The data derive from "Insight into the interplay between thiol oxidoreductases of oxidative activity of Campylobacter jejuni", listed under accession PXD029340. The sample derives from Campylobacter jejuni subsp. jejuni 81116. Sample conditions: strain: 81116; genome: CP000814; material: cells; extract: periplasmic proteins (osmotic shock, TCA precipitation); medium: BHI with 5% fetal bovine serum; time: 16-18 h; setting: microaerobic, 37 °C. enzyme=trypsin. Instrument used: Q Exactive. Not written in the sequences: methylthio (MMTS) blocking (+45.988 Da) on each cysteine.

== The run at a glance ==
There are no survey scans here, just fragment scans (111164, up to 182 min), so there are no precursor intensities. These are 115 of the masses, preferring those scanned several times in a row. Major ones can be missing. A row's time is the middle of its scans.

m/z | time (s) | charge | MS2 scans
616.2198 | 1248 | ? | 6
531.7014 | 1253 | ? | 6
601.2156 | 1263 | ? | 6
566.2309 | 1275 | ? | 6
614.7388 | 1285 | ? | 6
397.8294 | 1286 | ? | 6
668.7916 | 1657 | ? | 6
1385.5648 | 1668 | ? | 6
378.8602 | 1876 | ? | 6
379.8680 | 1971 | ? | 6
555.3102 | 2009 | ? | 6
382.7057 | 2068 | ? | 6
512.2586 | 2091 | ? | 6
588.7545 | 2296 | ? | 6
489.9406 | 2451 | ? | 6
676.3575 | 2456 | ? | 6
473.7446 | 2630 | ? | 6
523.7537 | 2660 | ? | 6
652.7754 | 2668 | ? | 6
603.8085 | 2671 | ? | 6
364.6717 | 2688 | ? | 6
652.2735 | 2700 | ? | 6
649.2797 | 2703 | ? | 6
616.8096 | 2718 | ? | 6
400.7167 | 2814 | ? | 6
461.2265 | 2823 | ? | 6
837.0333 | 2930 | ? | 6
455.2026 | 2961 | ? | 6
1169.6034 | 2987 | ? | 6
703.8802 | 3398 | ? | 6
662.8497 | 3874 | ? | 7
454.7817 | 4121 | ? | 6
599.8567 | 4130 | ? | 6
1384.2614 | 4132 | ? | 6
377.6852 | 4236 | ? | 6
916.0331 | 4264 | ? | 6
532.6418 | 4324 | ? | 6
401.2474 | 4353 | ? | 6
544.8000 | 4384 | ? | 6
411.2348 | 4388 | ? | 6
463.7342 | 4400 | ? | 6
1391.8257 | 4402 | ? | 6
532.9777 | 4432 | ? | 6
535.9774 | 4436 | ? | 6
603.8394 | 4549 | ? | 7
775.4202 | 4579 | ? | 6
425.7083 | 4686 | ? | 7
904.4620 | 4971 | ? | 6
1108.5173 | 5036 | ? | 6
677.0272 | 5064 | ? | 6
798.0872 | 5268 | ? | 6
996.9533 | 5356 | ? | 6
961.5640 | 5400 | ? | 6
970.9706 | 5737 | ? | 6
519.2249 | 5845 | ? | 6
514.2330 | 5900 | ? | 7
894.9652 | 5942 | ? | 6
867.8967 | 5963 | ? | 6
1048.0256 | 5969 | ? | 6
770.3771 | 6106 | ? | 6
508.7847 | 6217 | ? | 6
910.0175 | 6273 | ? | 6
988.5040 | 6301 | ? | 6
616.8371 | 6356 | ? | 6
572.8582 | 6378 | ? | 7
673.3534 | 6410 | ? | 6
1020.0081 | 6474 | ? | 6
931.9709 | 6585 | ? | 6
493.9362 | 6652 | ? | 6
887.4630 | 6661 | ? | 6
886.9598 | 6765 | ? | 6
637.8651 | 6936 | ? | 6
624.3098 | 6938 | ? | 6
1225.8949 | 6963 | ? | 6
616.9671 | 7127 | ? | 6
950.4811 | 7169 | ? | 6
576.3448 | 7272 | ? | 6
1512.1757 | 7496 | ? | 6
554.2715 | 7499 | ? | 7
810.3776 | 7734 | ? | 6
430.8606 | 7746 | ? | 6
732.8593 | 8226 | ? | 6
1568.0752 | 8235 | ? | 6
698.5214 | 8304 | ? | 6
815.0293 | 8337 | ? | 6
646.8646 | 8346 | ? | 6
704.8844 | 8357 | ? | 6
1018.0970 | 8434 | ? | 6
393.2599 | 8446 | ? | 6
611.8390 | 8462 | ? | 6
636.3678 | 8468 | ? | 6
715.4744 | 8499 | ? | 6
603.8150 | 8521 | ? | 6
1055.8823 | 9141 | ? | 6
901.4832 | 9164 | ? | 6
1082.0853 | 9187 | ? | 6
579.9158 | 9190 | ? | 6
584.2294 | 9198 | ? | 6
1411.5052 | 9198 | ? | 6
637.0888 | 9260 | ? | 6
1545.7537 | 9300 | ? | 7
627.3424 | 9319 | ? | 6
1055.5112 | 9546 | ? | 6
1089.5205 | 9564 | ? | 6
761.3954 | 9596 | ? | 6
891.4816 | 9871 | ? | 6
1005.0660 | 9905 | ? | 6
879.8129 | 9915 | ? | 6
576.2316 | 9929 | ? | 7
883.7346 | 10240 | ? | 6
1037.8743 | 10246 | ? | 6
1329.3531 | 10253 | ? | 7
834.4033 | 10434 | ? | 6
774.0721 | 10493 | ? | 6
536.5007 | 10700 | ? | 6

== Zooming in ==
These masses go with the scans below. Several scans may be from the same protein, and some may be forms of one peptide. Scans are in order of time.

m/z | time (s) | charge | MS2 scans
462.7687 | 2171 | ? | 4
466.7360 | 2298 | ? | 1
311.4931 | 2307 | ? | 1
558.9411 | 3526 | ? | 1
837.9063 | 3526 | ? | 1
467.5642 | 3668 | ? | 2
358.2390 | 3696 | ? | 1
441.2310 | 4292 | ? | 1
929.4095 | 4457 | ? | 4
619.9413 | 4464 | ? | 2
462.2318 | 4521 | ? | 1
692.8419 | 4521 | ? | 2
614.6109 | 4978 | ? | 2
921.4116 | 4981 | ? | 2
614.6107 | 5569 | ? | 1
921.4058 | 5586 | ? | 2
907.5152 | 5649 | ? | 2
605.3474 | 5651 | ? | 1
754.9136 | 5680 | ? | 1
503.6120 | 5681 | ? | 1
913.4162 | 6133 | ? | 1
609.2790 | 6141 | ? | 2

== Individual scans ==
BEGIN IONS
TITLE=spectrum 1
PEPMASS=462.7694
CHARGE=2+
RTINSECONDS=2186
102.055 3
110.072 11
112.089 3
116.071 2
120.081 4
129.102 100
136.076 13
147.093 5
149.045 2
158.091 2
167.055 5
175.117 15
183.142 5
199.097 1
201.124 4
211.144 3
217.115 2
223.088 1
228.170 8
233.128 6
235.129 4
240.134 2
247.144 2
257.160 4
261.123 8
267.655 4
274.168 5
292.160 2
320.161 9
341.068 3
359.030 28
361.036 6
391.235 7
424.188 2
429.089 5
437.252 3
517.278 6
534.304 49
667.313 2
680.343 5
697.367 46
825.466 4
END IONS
Annotation:
175.117  y1
437.252  y3
534.304  y4
267.655  y4++
697.367  y5
825.466  y6
228.170  b2
391.235  b3
158.091  y1-NH3
257.160  y2-NH3
517.278  y4-NH3
680.343  y5-NH3
211.144  b2-NH3
233.128  internal YP-CO
261.123  internal YP
424.188  internal YPY
136.076  imm. Y
Best hit: VKYPYVR
Confidence in the match: 0.99

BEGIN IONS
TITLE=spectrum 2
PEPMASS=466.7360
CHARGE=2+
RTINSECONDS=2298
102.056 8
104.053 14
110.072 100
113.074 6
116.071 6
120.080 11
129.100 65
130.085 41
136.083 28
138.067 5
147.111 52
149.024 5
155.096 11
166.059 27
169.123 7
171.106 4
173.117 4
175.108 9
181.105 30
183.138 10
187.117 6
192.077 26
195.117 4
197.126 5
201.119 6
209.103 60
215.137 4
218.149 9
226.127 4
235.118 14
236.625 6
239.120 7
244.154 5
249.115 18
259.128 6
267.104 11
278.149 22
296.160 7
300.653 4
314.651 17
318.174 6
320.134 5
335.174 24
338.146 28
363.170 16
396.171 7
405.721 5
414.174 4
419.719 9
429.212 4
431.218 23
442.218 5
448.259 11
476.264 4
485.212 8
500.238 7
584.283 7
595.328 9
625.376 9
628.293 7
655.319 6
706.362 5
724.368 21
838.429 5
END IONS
Annotation:
147.111  y1
278.149  y2
335.174  y3
448.259  y4
595.328  y5
724.368  y6
431.218  y7++
209.103  b2
338.146  b3
485.212  b4
655.319  b6
130.085  y1-NH3
706.362  y6-H2O
320.134  b3-H2O
181.105  a2
414.174  internal HEF
102.056  imm. E
104.053  imm. M
110.072  imm. H
120.080  imm. F
Best hit: AHEFIGMK
Confidence in the match: 0.99

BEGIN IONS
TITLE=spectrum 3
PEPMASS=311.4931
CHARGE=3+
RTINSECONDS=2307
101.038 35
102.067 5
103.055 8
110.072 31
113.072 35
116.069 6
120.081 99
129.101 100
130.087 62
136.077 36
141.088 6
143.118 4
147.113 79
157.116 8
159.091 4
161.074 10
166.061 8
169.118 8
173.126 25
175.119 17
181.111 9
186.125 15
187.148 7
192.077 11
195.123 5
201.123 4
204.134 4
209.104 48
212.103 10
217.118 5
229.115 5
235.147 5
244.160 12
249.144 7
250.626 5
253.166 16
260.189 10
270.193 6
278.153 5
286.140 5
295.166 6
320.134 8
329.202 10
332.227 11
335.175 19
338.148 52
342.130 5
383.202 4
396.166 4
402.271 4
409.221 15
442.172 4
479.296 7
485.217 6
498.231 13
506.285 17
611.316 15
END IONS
Same neutral mass as scan 2, in a different charge state and at about the same time. Recurring here: that scan's b2, b3, b4, y1, y2 and y3.
Annotation:
147.113  y1
278.153  y2
335.175  y3
209.104  b2
338.148  b3
485.217  b4
130.087  y1-NH3
320.134  b3-H2O
181.111  a2
110.072  imm. H
120.081  imm. F
Best hit: AHEFIGMK
Confidence in the match: 0.98

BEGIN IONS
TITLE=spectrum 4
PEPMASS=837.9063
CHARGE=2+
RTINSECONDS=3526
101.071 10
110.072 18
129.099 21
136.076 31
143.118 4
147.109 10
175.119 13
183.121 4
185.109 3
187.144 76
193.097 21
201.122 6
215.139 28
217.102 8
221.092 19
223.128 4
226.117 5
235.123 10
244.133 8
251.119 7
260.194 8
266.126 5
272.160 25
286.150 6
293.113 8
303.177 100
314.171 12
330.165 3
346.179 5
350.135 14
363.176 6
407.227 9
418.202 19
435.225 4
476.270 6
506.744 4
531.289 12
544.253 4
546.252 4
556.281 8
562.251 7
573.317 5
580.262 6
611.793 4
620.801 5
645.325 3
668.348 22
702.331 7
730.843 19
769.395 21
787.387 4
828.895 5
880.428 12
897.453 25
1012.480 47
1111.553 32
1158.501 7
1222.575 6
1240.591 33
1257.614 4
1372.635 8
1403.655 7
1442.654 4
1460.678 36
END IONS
Annotation:
175.119  y1
303.177  y2
418.202  y3
531.289  y4
668.348  y5
769.395  y6
897.453  y7
1012.480  y8
506.744  y8++
1111.553  y9
556.281  y9++
1240.591  y10
620.801  y10++
1403.655  y11
702.331  y11++
1460.678  y12
730.843  y12++
787.387  y13++
215.139  b2
272.160  b3
435.225  b4
1257.614  b11
1372.635  b12
286.150  y2-NH3
880.428  y7-NH3
1222.575  y10-H2O
611.793  y10-H2O++
1442.654  y12-H2O
546.252  b5-H2O
645.325  b6-H2O
187.144  a2
407.227  a4
828.895  prec-H2O++
193.097  internal GY-CO
221.092  internal GY
293.113  internal YE
350.135  internal GYE
101.071  imm. Q
110.072  imm. H
136.076  imm. Y
Best hit: TLGYEVDQTHIDQR
Confidence in the match: 0.99

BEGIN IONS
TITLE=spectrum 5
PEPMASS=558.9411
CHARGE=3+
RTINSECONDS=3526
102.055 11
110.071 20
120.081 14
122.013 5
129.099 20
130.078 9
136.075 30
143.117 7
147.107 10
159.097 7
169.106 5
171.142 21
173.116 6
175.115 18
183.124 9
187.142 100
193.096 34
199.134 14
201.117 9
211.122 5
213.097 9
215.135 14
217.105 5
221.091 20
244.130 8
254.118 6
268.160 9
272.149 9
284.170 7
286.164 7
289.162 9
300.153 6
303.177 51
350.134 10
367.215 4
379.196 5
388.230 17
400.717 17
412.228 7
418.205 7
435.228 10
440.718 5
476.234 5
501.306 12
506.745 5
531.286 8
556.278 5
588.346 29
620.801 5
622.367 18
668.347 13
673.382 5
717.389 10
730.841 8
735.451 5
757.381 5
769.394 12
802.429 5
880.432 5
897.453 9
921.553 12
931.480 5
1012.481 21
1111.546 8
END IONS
Same neutral mass as scan 4, in a different charge state and at about the same time. The peaks in common include that scan's y6, y7, y8, y8++, y9, y9++, y10++ and y12++.
Annotation:
303.177  y2
418.205  y3
531.286  y4
668.347  y5
769.394  y6
897.453  y7
1012.481  y8
506.745  y8++
1111.546  y9
556.278  y9++
620.801  y10++
730.841  y12++
435.228  b4
880.432  y7-NH3
440.718  y7-NH3++
187.142  a2
193.096  internal GY-CO
221.091  internal GY
350.134  internal GYE
102.055  imm. E
110.071  imm. H
136.075  imm. Y
Best hit: TLGYEVDQTHIDQR
Confidence in the match: 0.99

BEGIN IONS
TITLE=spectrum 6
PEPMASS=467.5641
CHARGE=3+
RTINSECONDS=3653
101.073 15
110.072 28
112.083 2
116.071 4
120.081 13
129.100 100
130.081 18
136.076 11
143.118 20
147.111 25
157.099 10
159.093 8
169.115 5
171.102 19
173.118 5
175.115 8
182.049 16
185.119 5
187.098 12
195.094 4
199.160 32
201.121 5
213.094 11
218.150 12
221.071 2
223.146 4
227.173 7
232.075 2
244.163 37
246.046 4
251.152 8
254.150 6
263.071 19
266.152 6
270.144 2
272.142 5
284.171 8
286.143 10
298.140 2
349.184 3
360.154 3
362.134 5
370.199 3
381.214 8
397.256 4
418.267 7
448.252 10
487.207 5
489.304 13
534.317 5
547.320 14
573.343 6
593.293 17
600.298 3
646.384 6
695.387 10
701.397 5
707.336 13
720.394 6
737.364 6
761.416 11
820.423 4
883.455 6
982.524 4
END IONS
Annotation:
147.111  y1
284.171  y2
397.256  y3
534.317  y4
720.394  y5
883.455  y6
982.524  y7
157.099  b2
110.072  imm. H
136.076  imm. Y
159.093  imm. W
Best hit: GVDM[+15.9949]VYWHLHK
Confidence in the match: 0.99
Apparently also in the isolation window: GLDVVVSSR (2+, m/z 466.26): y3 349.184, y4 448.252, y5 547.320, y6 646.384, y7 761.416

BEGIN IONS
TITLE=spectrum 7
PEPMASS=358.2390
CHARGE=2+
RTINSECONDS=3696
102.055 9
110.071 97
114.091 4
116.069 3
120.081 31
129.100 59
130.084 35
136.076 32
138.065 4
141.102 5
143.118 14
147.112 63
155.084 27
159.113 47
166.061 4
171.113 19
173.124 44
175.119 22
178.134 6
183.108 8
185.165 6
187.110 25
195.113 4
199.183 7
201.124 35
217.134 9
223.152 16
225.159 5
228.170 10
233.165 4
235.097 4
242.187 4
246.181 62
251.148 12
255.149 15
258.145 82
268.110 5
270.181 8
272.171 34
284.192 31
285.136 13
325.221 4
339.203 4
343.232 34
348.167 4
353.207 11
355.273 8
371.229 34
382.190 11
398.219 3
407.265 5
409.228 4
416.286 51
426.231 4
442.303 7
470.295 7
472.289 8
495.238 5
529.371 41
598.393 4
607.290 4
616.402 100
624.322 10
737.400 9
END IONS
Annotation:
147.112  y1
246.181  y2
416.286  y4
529.371  y5
616.402  y6
187.110  b2
470.295  b5
130.084  y1-NH3
228.170  y2-H2O
598.393  y6-H2O
339.203  b4-H2O
159.113  a2
442.303  a5
258.145  internal SLG
270.181  internal GLV
371.229  internal SLGL
Best hit: VSLGLVK
Confidence in the match: 0.85

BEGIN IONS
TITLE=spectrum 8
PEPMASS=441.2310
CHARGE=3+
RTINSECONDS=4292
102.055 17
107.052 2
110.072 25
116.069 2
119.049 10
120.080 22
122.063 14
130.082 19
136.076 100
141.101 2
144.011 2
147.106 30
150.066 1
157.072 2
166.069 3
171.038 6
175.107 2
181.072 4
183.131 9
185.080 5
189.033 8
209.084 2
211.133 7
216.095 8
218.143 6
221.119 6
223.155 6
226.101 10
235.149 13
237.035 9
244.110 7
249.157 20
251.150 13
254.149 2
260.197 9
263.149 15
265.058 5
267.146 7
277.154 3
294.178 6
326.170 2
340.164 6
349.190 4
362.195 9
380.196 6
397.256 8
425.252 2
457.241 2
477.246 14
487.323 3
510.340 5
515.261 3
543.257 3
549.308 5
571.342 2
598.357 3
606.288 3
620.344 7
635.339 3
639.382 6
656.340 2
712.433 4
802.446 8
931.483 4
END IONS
Annotation:
260.197  y2
397.256  y3
510.340  y4
639.382  y5
802.446  y6
931.483  y7
277.154  b2
457.241  y7-H2O++
249.157  a2
543.257  internal YELH
102.055  imm. E
110.072  imm. H
136.076  imm. Y
Best hit: YLNEYELHLK
Confidence in the match: 0.99

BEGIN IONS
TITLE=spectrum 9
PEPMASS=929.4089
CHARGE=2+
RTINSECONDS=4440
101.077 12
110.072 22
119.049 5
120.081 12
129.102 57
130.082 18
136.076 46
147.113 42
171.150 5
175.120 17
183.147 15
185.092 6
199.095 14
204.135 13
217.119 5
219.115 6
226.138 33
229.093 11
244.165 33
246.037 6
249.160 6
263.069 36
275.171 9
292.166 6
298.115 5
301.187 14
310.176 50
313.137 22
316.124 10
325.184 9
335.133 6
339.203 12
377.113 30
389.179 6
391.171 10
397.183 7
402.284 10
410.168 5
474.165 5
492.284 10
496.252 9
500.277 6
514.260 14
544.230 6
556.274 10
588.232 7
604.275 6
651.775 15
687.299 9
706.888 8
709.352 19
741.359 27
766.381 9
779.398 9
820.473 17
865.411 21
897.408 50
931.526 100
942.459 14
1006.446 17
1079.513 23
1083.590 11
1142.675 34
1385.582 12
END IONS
Annotation:
147.113  y1
310.176  y2
556.274  y4
1006.446  y8
741.359  y12++
263.069  b2
377.113  b3
474.165  b4
651.775  b11++
129.102  y1-H2O
292.166  y2-H2O
492.284  y4-CH4SO
779.398  y7-CH4SO
942.459  y8-CH4SO
1079.513  y9-CH4SO
410.168  b4-CH4SO
1385.582  b12-CH4SO
897.408  prec-CH4SO++
339.203  internal PLQ
110.072  imm. H
136.076  imm. Y
Best hit: M[+15.9949]DNPLQHYTADM[+15.9949]VYK
Confidence in the match: 0.99

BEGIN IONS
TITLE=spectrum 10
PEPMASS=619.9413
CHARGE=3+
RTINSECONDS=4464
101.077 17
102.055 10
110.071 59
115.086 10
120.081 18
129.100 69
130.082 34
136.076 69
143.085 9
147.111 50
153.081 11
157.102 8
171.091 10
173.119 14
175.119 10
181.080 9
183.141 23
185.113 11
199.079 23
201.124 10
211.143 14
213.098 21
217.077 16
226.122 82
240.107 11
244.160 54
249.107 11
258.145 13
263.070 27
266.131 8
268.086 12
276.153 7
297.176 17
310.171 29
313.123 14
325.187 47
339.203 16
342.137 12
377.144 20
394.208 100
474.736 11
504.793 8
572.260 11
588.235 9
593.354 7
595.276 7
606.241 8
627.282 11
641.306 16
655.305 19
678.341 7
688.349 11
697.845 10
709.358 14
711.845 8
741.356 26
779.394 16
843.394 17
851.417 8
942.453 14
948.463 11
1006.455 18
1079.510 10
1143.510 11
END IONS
The same neutral mass as scan 9, in a different charge state and at about the same time. Shared peaks include scan 9's b2, y1, y8 and y12++.
Annotation:
147.111  y1
843.394  y7
1006.455  y8
1143.510  y9
572.260  y9++
741.356  y12++
263.070  b2
129.100  y1-H2O
678.341  y6-CH4SO
779.394  y7-CH4SO
942.453  y8-CH4SO
1079.510  y9-CH4SO
627.282  y10-H2O++
709.358  y12-CH4SO++
325.187  internal NPL
339.203  internal PLQ
110.071  imm. H
136.076  imm. Y
Best hit: M[+15.9949]DNPLQHYTADM[+15.9949]VYK
Confidence in the match: 0.99

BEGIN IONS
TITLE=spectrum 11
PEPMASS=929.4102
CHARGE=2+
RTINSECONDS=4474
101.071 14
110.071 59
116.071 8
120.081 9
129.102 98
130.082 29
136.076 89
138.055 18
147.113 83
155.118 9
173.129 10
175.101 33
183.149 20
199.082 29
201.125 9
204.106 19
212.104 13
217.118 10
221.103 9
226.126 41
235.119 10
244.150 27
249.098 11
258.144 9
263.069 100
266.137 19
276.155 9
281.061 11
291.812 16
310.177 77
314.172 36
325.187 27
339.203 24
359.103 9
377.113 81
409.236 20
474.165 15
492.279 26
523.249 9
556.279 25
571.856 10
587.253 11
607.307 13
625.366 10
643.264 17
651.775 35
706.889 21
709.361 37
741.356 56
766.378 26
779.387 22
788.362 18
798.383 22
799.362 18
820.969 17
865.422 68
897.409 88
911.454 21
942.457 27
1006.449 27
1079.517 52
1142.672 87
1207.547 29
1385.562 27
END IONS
The same precursor as scan 9. The peaks in common include that scan's b3, b4, b11++, y1, y2, y4, y8 and y12++.
Annotation:
147.113  y1
310.177  y2
556.279  y4
1006.449  y8
741.356  y12++
798.383  y13++
263.069  b2
377.113  b3
474.165  b4
587.253  b5
651.775  b11++
129.102  y1-H2O
492.279  y4-CH4SO
607.307  y5-CH4SO
942.457  y8-CH4SO
1079.517  y9-CH4SO
709.361  y12-CH4SO++
766.378  y13-CH4SO++
359.103  b3-H2O
523.249  b5-CH4SO
643.264  b11-NH3++
897.409  prec-CH4SO++
325.187  internal NPL
339.203  internal PLQ
101.071  imm. Q
110.071  imm. H
136.076  imm. Y
Best hit: M[+15.9949]DNPLQHYTADM[+15.9949]VYK
Confidence in the match: 0.99

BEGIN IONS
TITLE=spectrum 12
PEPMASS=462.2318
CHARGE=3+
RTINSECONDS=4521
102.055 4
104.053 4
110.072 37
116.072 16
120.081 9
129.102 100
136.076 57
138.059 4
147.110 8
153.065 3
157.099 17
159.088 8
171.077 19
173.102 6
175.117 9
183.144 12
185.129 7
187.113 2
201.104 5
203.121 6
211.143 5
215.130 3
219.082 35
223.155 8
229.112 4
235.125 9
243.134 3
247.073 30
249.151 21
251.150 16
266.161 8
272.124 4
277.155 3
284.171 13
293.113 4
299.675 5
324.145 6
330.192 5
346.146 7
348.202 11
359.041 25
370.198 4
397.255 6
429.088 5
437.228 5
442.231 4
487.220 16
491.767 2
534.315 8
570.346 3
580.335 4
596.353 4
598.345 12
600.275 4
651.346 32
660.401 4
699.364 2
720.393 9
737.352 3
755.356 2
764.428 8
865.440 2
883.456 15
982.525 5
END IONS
Compared with scan 6, this peptide measures about 16.00 Da lighter. Recurring here: scan 6's b2, y1, y2, y3, y4, y5, y6 and y7.
Annotation:
147.110  y1
284.171  y2
397.255  y3
534.315  y4
720.393  y5
883.456  y6
442.231  y6++
982.525  y7
491.767  y7++
157.099  b2
272.124  b3
266.161  y2-H2O
129.102  a2
223.155  internal HL-CO
247.073  internal DM
251.150  internal HL
324.145  internal WH
346.146  internal VDM
437.228  internal WHL
104.053  imm. M
110.072  imm. H
136.076  imm. Y
Best hit: GVDMVYWHLHK
Confidence in the match: 0.99

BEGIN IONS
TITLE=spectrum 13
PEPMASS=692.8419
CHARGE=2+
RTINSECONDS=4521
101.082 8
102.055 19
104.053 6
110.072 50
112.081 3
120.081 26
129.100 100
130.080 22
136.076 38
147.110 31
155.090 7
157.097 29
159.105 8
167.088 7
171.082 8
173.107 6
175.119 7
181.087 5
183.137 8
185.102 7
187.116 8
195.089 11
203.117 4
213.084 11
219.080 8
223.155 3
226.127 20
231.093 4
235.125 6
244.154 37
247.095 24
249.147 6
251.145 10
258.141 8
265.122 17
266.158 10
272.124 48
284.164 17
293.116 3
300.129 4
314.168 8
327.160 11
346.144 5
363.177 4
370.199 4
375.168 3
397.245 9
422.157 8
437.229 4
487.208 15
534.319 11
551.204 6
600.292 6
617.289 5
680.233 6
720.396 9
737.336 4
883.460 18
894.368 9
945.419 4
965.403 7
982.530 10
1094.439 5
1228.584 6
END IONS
Same neutral mass as scan 12, in a different charge state and at about the same time. Recurring here: scan 12's b2, b3, y1, y4, y5, y6 and y7.
Annotation:
147.110  y1
534.319  y4
720.396  y5
883.460  y6
982.530  y7
1228.584  y9
157.097  b2
272.124  b3
129.100  a2
346.144  internal VDM
437.229  internal WHL
487.208  internal YWH
600.292  internal YWHL
104.053  imm. M
110.072  imm. H
136.076  imm. Y
Best hit: GVDMVYWHLHK
Confidence in the match: 0.99

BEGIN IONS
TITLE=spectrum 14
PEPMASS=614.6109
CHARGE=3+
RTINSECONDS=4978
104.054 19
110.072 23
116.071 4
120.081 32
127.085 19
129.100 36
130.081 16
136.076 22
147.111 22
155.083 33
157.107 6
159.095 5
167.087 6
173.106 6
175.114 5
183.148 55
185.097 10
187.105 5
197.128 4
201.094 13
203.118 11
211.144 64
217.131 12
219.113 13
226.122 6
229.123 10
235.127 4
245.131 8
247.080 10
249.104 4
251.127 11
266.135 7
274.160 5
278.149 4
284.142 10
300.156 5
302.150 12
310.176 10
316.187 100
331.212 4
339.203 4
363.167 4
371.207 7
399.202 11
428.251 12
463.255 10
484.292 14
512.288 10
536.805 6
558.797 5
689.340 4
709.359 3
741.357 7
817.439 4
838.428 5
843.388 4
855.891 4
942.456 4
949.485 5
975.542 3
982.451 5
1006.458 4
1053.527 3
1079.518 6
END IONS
Relative to scan 10, this peptide measures about 15.99 Da lighter. Shared peaks include scan 10's y1, y7, y8 and y12++.
Annotation:
147.111  y1
310.176  y2
843.388  y7
1006.458  y8
741.357  y12++
855.891  y14++
942.456  y8-CH4SO
1079.518  y9-CH4SO
709.359  y12-CH4SO++
104.054  imm. M
110.072  imm. H
136.076  imm. Y
Best hit: MDNPLQHYTADM[+15.9949]VYK
Confidence in the match: 0.90

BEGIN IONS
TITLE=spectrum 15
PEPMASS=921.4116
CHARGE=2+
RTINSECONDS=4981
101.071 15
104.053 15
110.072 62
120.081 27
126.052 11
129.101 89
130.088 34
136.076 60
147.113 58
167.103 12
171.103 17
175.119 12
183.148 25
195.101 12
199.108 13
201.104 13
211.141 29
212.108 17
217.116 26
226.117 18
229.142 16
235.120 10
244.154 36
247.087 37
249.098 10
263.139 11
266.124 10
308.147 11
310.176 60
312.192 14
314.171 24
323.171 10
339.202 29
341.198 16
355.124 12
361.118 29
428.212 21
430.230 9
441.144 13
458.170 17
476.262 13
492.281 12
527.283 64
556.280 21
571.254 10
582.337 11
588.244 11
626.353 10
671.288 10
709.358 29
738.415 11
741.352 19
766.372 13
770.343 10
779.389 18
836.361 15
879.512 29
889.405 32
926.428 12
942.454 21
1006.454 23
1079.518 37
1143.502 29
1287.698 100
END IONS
The same neutral mass as scan 14, at another charge and at about the same time. The peaks in common include that scan's y1, y2, y8 and y12++.
Annotation:
147.113  y1
310.176  y2
556.280  y4
1006.454  y8
741.352  y12++
361.118  b3
458.170  b4
571.254  b5
129.101  y1-H2O
130.088  y1-NH3
492.281  y4-CH4SO
779.389  y7-CH4SO
942.454  y8-CH4SO
1079.518  y9-CH4SO
709.358  y12-CH4SO++
441.144  b4-NH3
339.202  internal PLQ
476.262  internal PLQH
101.071  imm. Q
104.053  imm. M
110.072  imm. H
136.076  imm. Y
Best hit: MDNPLQHYTADM[+15.9949]VYK
Confidence in the match: 0.99

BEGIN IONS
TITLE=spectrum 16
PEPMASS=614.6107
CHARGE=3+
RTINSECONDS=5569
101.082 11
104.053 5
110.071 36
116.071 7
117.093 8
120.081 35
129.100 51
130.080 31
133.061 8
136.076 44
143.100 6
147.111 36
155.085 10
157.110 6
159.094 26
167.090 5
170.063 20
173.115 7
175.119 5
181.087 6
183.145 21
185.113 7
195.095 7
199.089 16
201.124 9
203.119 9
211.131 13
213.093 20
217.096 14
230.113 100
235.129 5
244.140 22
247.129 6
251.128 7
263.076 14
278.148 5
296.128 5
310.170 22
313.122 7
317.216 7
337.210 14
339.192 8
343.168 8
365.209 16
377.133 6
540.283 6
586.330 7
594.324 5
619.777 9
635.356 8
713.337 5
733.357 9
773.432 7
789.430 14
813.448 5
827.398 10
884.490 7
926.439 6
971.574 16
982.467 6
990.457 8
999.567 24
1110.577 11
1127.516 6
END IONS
Compared with scan 10, the neutral mass is about 15.99 Da lighter. Shared peaks include scan 10's y1. Shifted by that mass, divided by the ion's charge: scan 10's y7 to 827.398, y8 to 990.457, y9 to 1127.516, y12++ to 733.357.
Annotation:
147.111  y1
540.283  y4
827.398  y7
990.457  y8
1127.516  y9
733.357  y12++
129.100  y1-H2O
619.777  y10-NH3++
104.053  imm. M
110.071  imm. H
136.076  imm. Y
Best hit: M[+15.9949]DNPLQHYTADMVYK
Confidence in the match: 0.99

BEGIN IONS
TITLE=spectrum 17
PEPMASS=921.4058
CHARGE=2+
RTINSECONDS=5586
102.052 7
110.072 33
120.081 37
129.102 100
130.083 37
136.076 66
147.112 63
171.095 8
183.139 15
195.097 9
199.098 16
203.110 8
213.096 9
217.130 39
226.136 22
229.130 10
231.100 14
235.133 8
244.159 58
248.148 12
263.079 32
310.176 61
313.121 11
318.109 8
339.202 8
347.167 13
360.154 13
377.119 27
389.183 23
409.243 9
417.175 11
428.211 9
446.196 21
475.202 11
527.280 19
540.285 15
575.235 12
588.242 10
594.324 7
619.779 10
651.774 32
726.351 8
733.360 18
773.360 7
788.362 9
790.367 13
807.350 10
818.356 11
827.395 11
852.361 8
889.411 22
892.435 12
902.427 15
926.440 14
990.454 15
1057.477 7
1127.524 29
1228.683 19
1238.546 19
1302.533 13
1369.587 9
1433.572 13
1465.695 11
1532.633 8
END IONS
The same neutral mass as scan 16, at another charge and at about the same time. Recurring here: scan 16's y1, y4, y7, y8, y9 and y12++.
Annotation:
147.112  y1
310.176  y2
409.243  y3
540.285  y4
726.351  y6
827.395  y7
990.454  y8
1127.524  y9
1465.695  y12
733.360  y12++
790.367  y13++
377.119  b3
852.361  b7
1302.533  b11
651.774  b11++
1433.572  b12
1532.633  b13
129.102  y1-H2O
1238.546  y10-NH3
619.779  y10-NH3++
788.362  b7-CH4SO
1369.587  b12-CH4SO
889.411  prec-CH4SO++
318.109  internal ADM
339.202  internal PLQ
110.072  imm. H
136.076  imm. Y
Best hit: M[+15.9949]DNPLQHYTADMVYK
Confidence in the match: 0.90

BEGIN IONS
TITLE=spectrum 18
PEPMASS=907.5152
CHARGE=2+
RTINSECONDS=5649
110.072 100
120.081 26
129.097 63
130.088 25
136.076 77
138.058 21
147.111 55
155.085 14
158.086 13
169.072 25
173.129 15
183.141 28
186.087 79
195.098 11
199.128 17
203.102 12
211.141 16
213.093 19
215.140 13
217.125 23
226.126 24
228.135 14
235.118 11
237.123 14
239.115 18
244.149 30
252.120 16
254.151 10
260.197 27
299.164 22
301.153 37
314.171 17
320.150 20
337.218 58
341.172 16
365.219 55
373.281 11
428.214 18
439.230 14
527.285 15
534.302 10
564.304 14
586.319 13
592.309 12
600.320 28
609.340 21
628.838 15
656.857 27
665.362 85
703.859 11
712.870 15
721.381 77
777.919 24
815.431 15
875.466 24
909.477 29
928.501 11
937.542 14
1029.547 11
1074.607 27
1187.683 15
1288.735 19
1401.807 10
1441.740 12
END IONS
Annotation:
147.111  y1
260.197  y2
373.281  y3
937.542  y8
1074.607  y9
1187.683  y10
1288.735  y11
1401.807  y12
186.087  b2
600.320  b11++
656.857  b12++
1441.740  b13
721.381  b13++
777.919  b14++
130.088  y1-NH3
609.340  b6-H2O
712.870  b13-NH3++
314.171  internal ALE
110.072  imm. H
Best hit: GQLNLTLHNHALEILK
Confidence in the match: 0.99

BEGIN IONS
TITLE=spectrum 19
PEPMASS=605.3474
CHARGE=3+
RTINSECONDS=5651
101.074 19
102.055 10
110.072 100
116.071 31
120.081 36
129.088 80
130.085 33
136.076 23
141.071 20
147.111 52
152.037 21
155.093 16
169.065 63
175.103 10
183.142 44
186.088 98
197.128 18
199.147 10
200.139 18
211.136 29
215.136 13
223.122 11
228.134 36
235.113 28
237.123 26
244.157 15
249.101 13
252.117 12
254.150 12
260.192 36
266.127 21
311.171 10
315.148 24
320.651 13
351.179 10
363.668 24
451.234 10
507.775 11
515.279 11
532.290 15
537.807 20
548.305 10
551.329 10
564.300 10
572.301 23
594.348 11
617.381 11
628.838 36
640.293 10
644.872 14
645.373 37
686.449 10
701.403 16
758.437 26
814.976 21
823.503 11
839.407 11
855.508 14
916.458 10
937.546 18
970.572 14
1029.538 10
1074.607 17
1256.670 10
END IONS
The same neutral mass as scan 18, at another charge and at about the same time. The peaks in common include scan 18's b2, y1, y8 and y9.
Annotation:
147.111  y1
686.449  y6
823.503  y7
937.546  y8
1074.607  y9
537.807  y9++
594.348  y10++
644.872  y11++
758.437  y13++
814.976  y14++
186.088  b2
130.085  y1-NH3
102.055  imm. E
110.072  imm. H
Best hit: GQLNLTLHNHALEILK
Confidence in the match: 0.99

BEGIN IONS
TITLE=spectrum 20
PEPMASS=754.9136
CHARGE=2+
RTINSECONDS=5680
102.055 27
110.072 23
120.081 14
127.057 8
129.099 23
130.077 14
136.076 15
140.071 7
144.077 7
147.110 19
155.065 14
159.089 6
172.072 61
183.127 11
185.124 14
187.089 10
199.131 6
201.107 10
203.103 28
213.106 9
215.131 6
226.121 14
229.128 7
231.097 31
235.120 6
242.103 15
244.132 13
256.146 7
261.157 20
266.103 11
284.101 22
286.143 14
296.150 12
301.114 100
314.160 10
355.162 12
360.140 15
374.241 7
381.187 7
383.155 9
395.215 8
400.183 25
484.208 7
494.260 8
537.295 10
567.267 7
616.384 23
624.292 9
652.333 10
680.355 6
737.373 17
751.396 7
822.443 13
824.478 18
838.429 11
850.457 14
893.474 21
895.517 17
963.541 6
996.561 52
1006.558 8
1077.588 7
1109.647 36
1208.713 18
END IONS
Annotation:
147.110  y1
616.384  y5
824.478  y7
895.517  y8
996.561  y9
1109.647  y10
1208.713  y11
172.072  b2
301.114  b3
400.183  b4
383.155  b4-NH3
144.077  a2
381.187  internal TAAH
102.055  imm. E
110.072  imm. H
Best hit: NGEVITAAHWGILK
Confidence in the match: 0.99

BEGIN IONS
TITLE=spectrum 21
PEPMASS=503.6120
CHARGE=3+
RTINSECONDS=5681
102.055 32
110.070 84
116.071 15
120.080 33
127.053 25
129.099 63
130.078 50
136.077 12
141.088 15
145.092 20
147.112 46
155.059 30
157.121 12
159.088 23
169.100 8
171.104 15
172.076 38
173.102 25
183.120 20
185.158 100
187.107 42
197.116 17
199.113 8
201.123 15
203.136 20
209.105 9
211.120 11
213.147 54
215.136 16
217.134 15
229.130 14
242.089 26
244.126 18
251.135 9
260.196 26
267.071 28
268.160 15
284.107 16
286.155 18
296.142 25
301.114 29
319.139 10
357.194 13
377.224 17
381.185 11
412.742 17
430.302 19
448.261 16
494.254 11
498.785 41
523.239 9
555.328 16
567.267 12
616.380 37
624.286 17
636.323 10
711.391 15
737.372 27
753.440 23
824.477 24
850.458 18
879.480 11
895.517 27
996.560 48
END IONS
The same neutral mass as scan 20, at another charge and at about the same time. The peaks in common include that scan's b3, y1, y5, y7, y8 and y9.
Annotation:
147.112  y1
260.196  y2
430.302  y4
616.380  y5
753.440  y6
377.224  y6++
824.477  y7
412.742  y7++
895.517  y8
448.261  y8++
996.560  y9
498.785  y9++
555.328  y10++
301.114  b3
357.194  internal WGI
381.185  internal TAAH
102.055  imm. E
110.070  imm. H
Best hit: NGEVITAAHWGILK
Confidence in the match: 0.99

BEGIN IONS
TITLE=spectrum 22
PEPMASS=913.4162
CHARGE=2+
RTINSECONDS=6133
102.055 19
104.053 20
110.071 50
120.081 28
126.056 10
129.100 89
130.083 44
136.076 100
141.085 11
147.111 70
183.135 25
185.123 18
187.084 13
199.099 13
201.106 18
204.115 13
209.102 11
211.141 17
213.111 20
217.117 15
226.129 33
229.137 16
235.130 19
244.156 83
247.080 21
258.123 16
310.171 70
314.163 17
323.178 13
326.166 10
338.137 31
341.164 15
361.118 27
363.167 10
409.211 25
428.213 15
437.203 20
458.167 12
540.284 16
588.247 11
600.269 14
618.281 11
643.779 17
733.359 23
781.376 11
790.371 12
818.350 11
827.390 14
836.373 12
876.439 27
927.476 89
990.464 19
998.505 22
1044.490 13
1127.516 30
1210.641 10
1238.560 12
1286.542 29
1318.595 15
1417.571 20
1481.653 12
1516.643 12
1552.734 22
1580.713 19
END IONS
Against scan 17, this peptide measures about 15.98 Da lighter. The peaks in common include that scan's y1, y2, y4, y7, y8, y9, y12++ and y13++. Moved by the same mass, divided by the ion's charge: scan 17's b7 to 836.373, b11 to 1286.542, b11++ to 643.779, b12 to 1417.571, b13 to 1516.643.
Annotation:
147.111  y1
310.171  y2
540.284  y4
827.390  y7
990.464  y8
1127.516  y9
733.359  y12++
790.371  y13++
361.118  b3
458.167  b4
836.373  b7
1286.542  b11
643.779  b11++
1417.571  b12
1516.643  b13
129.100  y1-H2O
1238.560  y10-NH3
781.376  y13-H2O++
818.350  b7-H2O
104.053  imm. M
110.071  imm. H
136.076  imm. Y
Best hit: MDNPLQHYTADMVYK
Confidence in the match: 0.99

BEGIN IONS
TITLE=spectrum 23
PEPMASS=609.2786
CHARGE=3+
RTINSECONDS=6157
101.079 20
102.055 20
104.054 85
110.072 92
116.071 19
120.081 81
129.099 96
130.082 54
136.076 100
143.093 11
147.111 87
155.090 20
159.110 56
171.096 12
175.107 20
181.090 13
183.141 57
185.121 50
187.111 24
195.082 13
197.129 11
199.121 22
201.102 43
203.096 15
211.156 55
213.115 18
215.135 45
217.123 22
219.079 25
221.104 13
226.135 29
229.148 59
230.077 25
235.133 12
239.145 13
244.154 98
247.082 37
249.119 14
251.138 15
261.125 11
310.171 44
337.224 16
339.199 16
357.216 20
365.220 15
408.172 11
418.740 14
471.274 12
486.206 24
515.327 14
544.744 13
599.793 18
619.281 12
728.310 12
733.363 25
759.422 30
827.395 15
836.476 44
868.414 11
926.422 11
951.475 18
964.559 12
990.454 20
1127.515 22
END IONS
Same neutral mass as scan 22, in a different charge state and at about the same time. Shared peaks include scan 22's y1, y2, y7, y8, y9 and y12++.
Annotation:
147.111  y1
310.171  y2
827.395  y7
990.454  y8
1127.515  y9
733.363  y12++
619.281  y10-H2O++
219.079  a2
339.199  internal PLQ
104.054  imm. M
110.072  imm. H
136.076  imm. Y
Best hit: MDNPLQHYTADMVYK
Confidence in the match: 0.90

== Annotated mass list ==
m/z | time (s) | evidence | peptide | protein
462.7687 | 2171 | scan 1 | VKYPYVR | trimethylamine-N-oxide reductase (A0A5Z1K012)
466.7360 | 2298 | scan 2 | AHEFIGMK | Flavodoxin family protein (A0A5T1IBT2)
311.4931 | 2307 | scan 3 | AHEFIGMK | Flavodoxin family protein (A0A5T1IBT2)
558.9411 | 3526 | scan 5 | TLGYEVDQTHIDQR | Flavodoxin family protein (A0A5T1IBT2)
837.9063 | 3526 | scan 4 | TLGYEVDQTHIDQR | Flavodoxin family protein (A0A5T1IBT2)
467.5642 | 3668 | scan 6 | GVDM[+15.9949]VYWHLHK | Flavodoxin family protein (A0A5T1IBT2)
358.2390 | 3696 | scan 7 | VSLGLVK | trimethylamine-N-oxide reductase (A0A5Z1K012)
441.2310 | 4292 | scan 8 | YLNEYELHLK | Flavodoxin family protein (A0A5T1IBT2)
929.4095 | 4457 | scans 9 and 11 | M[+15.9949]DNPLQHYTADM[+15.9949]VYK | trimethylamine-N-oxide reductase (A0A5Z1K012)
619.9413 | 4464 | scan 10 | M[+15.9949]DNPLQHYTADM[+15.9949]VYK | trimethylamine-N-oxide reductase (A0A5Z1K012)
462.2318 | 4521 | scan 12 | GVDMVYWHLHK | Flavodoxin family protein (A0A5T1IBT2)
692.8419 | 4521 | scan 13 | GVDMVYWHLHK | Flavodoxin family protein (A0A5T1IBT2)
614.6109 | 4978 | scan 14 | MDNPLQHYTADM[+15.9949]VYK | trimethylamine-N-oxide reductase (A0A5Z1K012)
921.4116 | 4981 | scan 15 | MDNPLQHYTADM[+15.9949]VYK | trimethylamine-N-oxide reductase (A0A5Z1K012)
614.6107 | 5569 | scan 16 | M[+15.9949]DNPLQHYTADMVYK | trimethylamine-N-oxide reductase (A0A5Z1K012)
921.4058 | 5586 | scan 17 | M[+15.9949]DNPLQHYTADMVYK | trimethylamine-N-oxide reductase (A0A5Z1K012)
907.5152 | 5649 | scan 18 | GQLNLTLHNHALEILK | Flavodoxin family protein (A0A5T1IBT2)
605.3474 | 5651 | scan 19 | GQLNLTLHNHALEILK | Flavodoxin family protein (A0A5T1IBT2)
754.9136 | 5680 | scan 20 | NGEVITAAHWGILK | trimethylamine-N-oxide reductase (A0A5Z1K012)
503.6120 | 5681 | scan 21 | NGEVITAAHWGILK | trimethylamine-N-oxide reductase (A0A5Z1K012)
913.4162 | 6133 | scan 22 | MDNPLQHYTADMVYK | trimethylamine-N-oxide reductase (A0A5Z1K012)
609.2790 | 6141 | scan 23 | MDNPLQHYTADMVYK | trimethylamine-N-oxide reductase (A0A5Z1K012)

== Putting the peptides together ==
- Scans 1, 7, 9, 10, 11, 14, 15, 16, 17, 20, 21, 22 and 23: 4 peptides of trimethylamine-N-oxide reductase (A0Y03_06175, A0A5Z1K012). These scans cover residues 34-54, 74-88 and 91-97 of its 838 residues.
- Scans 2, 3, 4, 5, 6, 8, 12, 13, 18 and 19: 5 peptides of Flavodoxin family protein (BOI94_07565, A0A5T1IBT2). These scans cover residues 18-47, 143-161 and 180-189 of its 192 residues.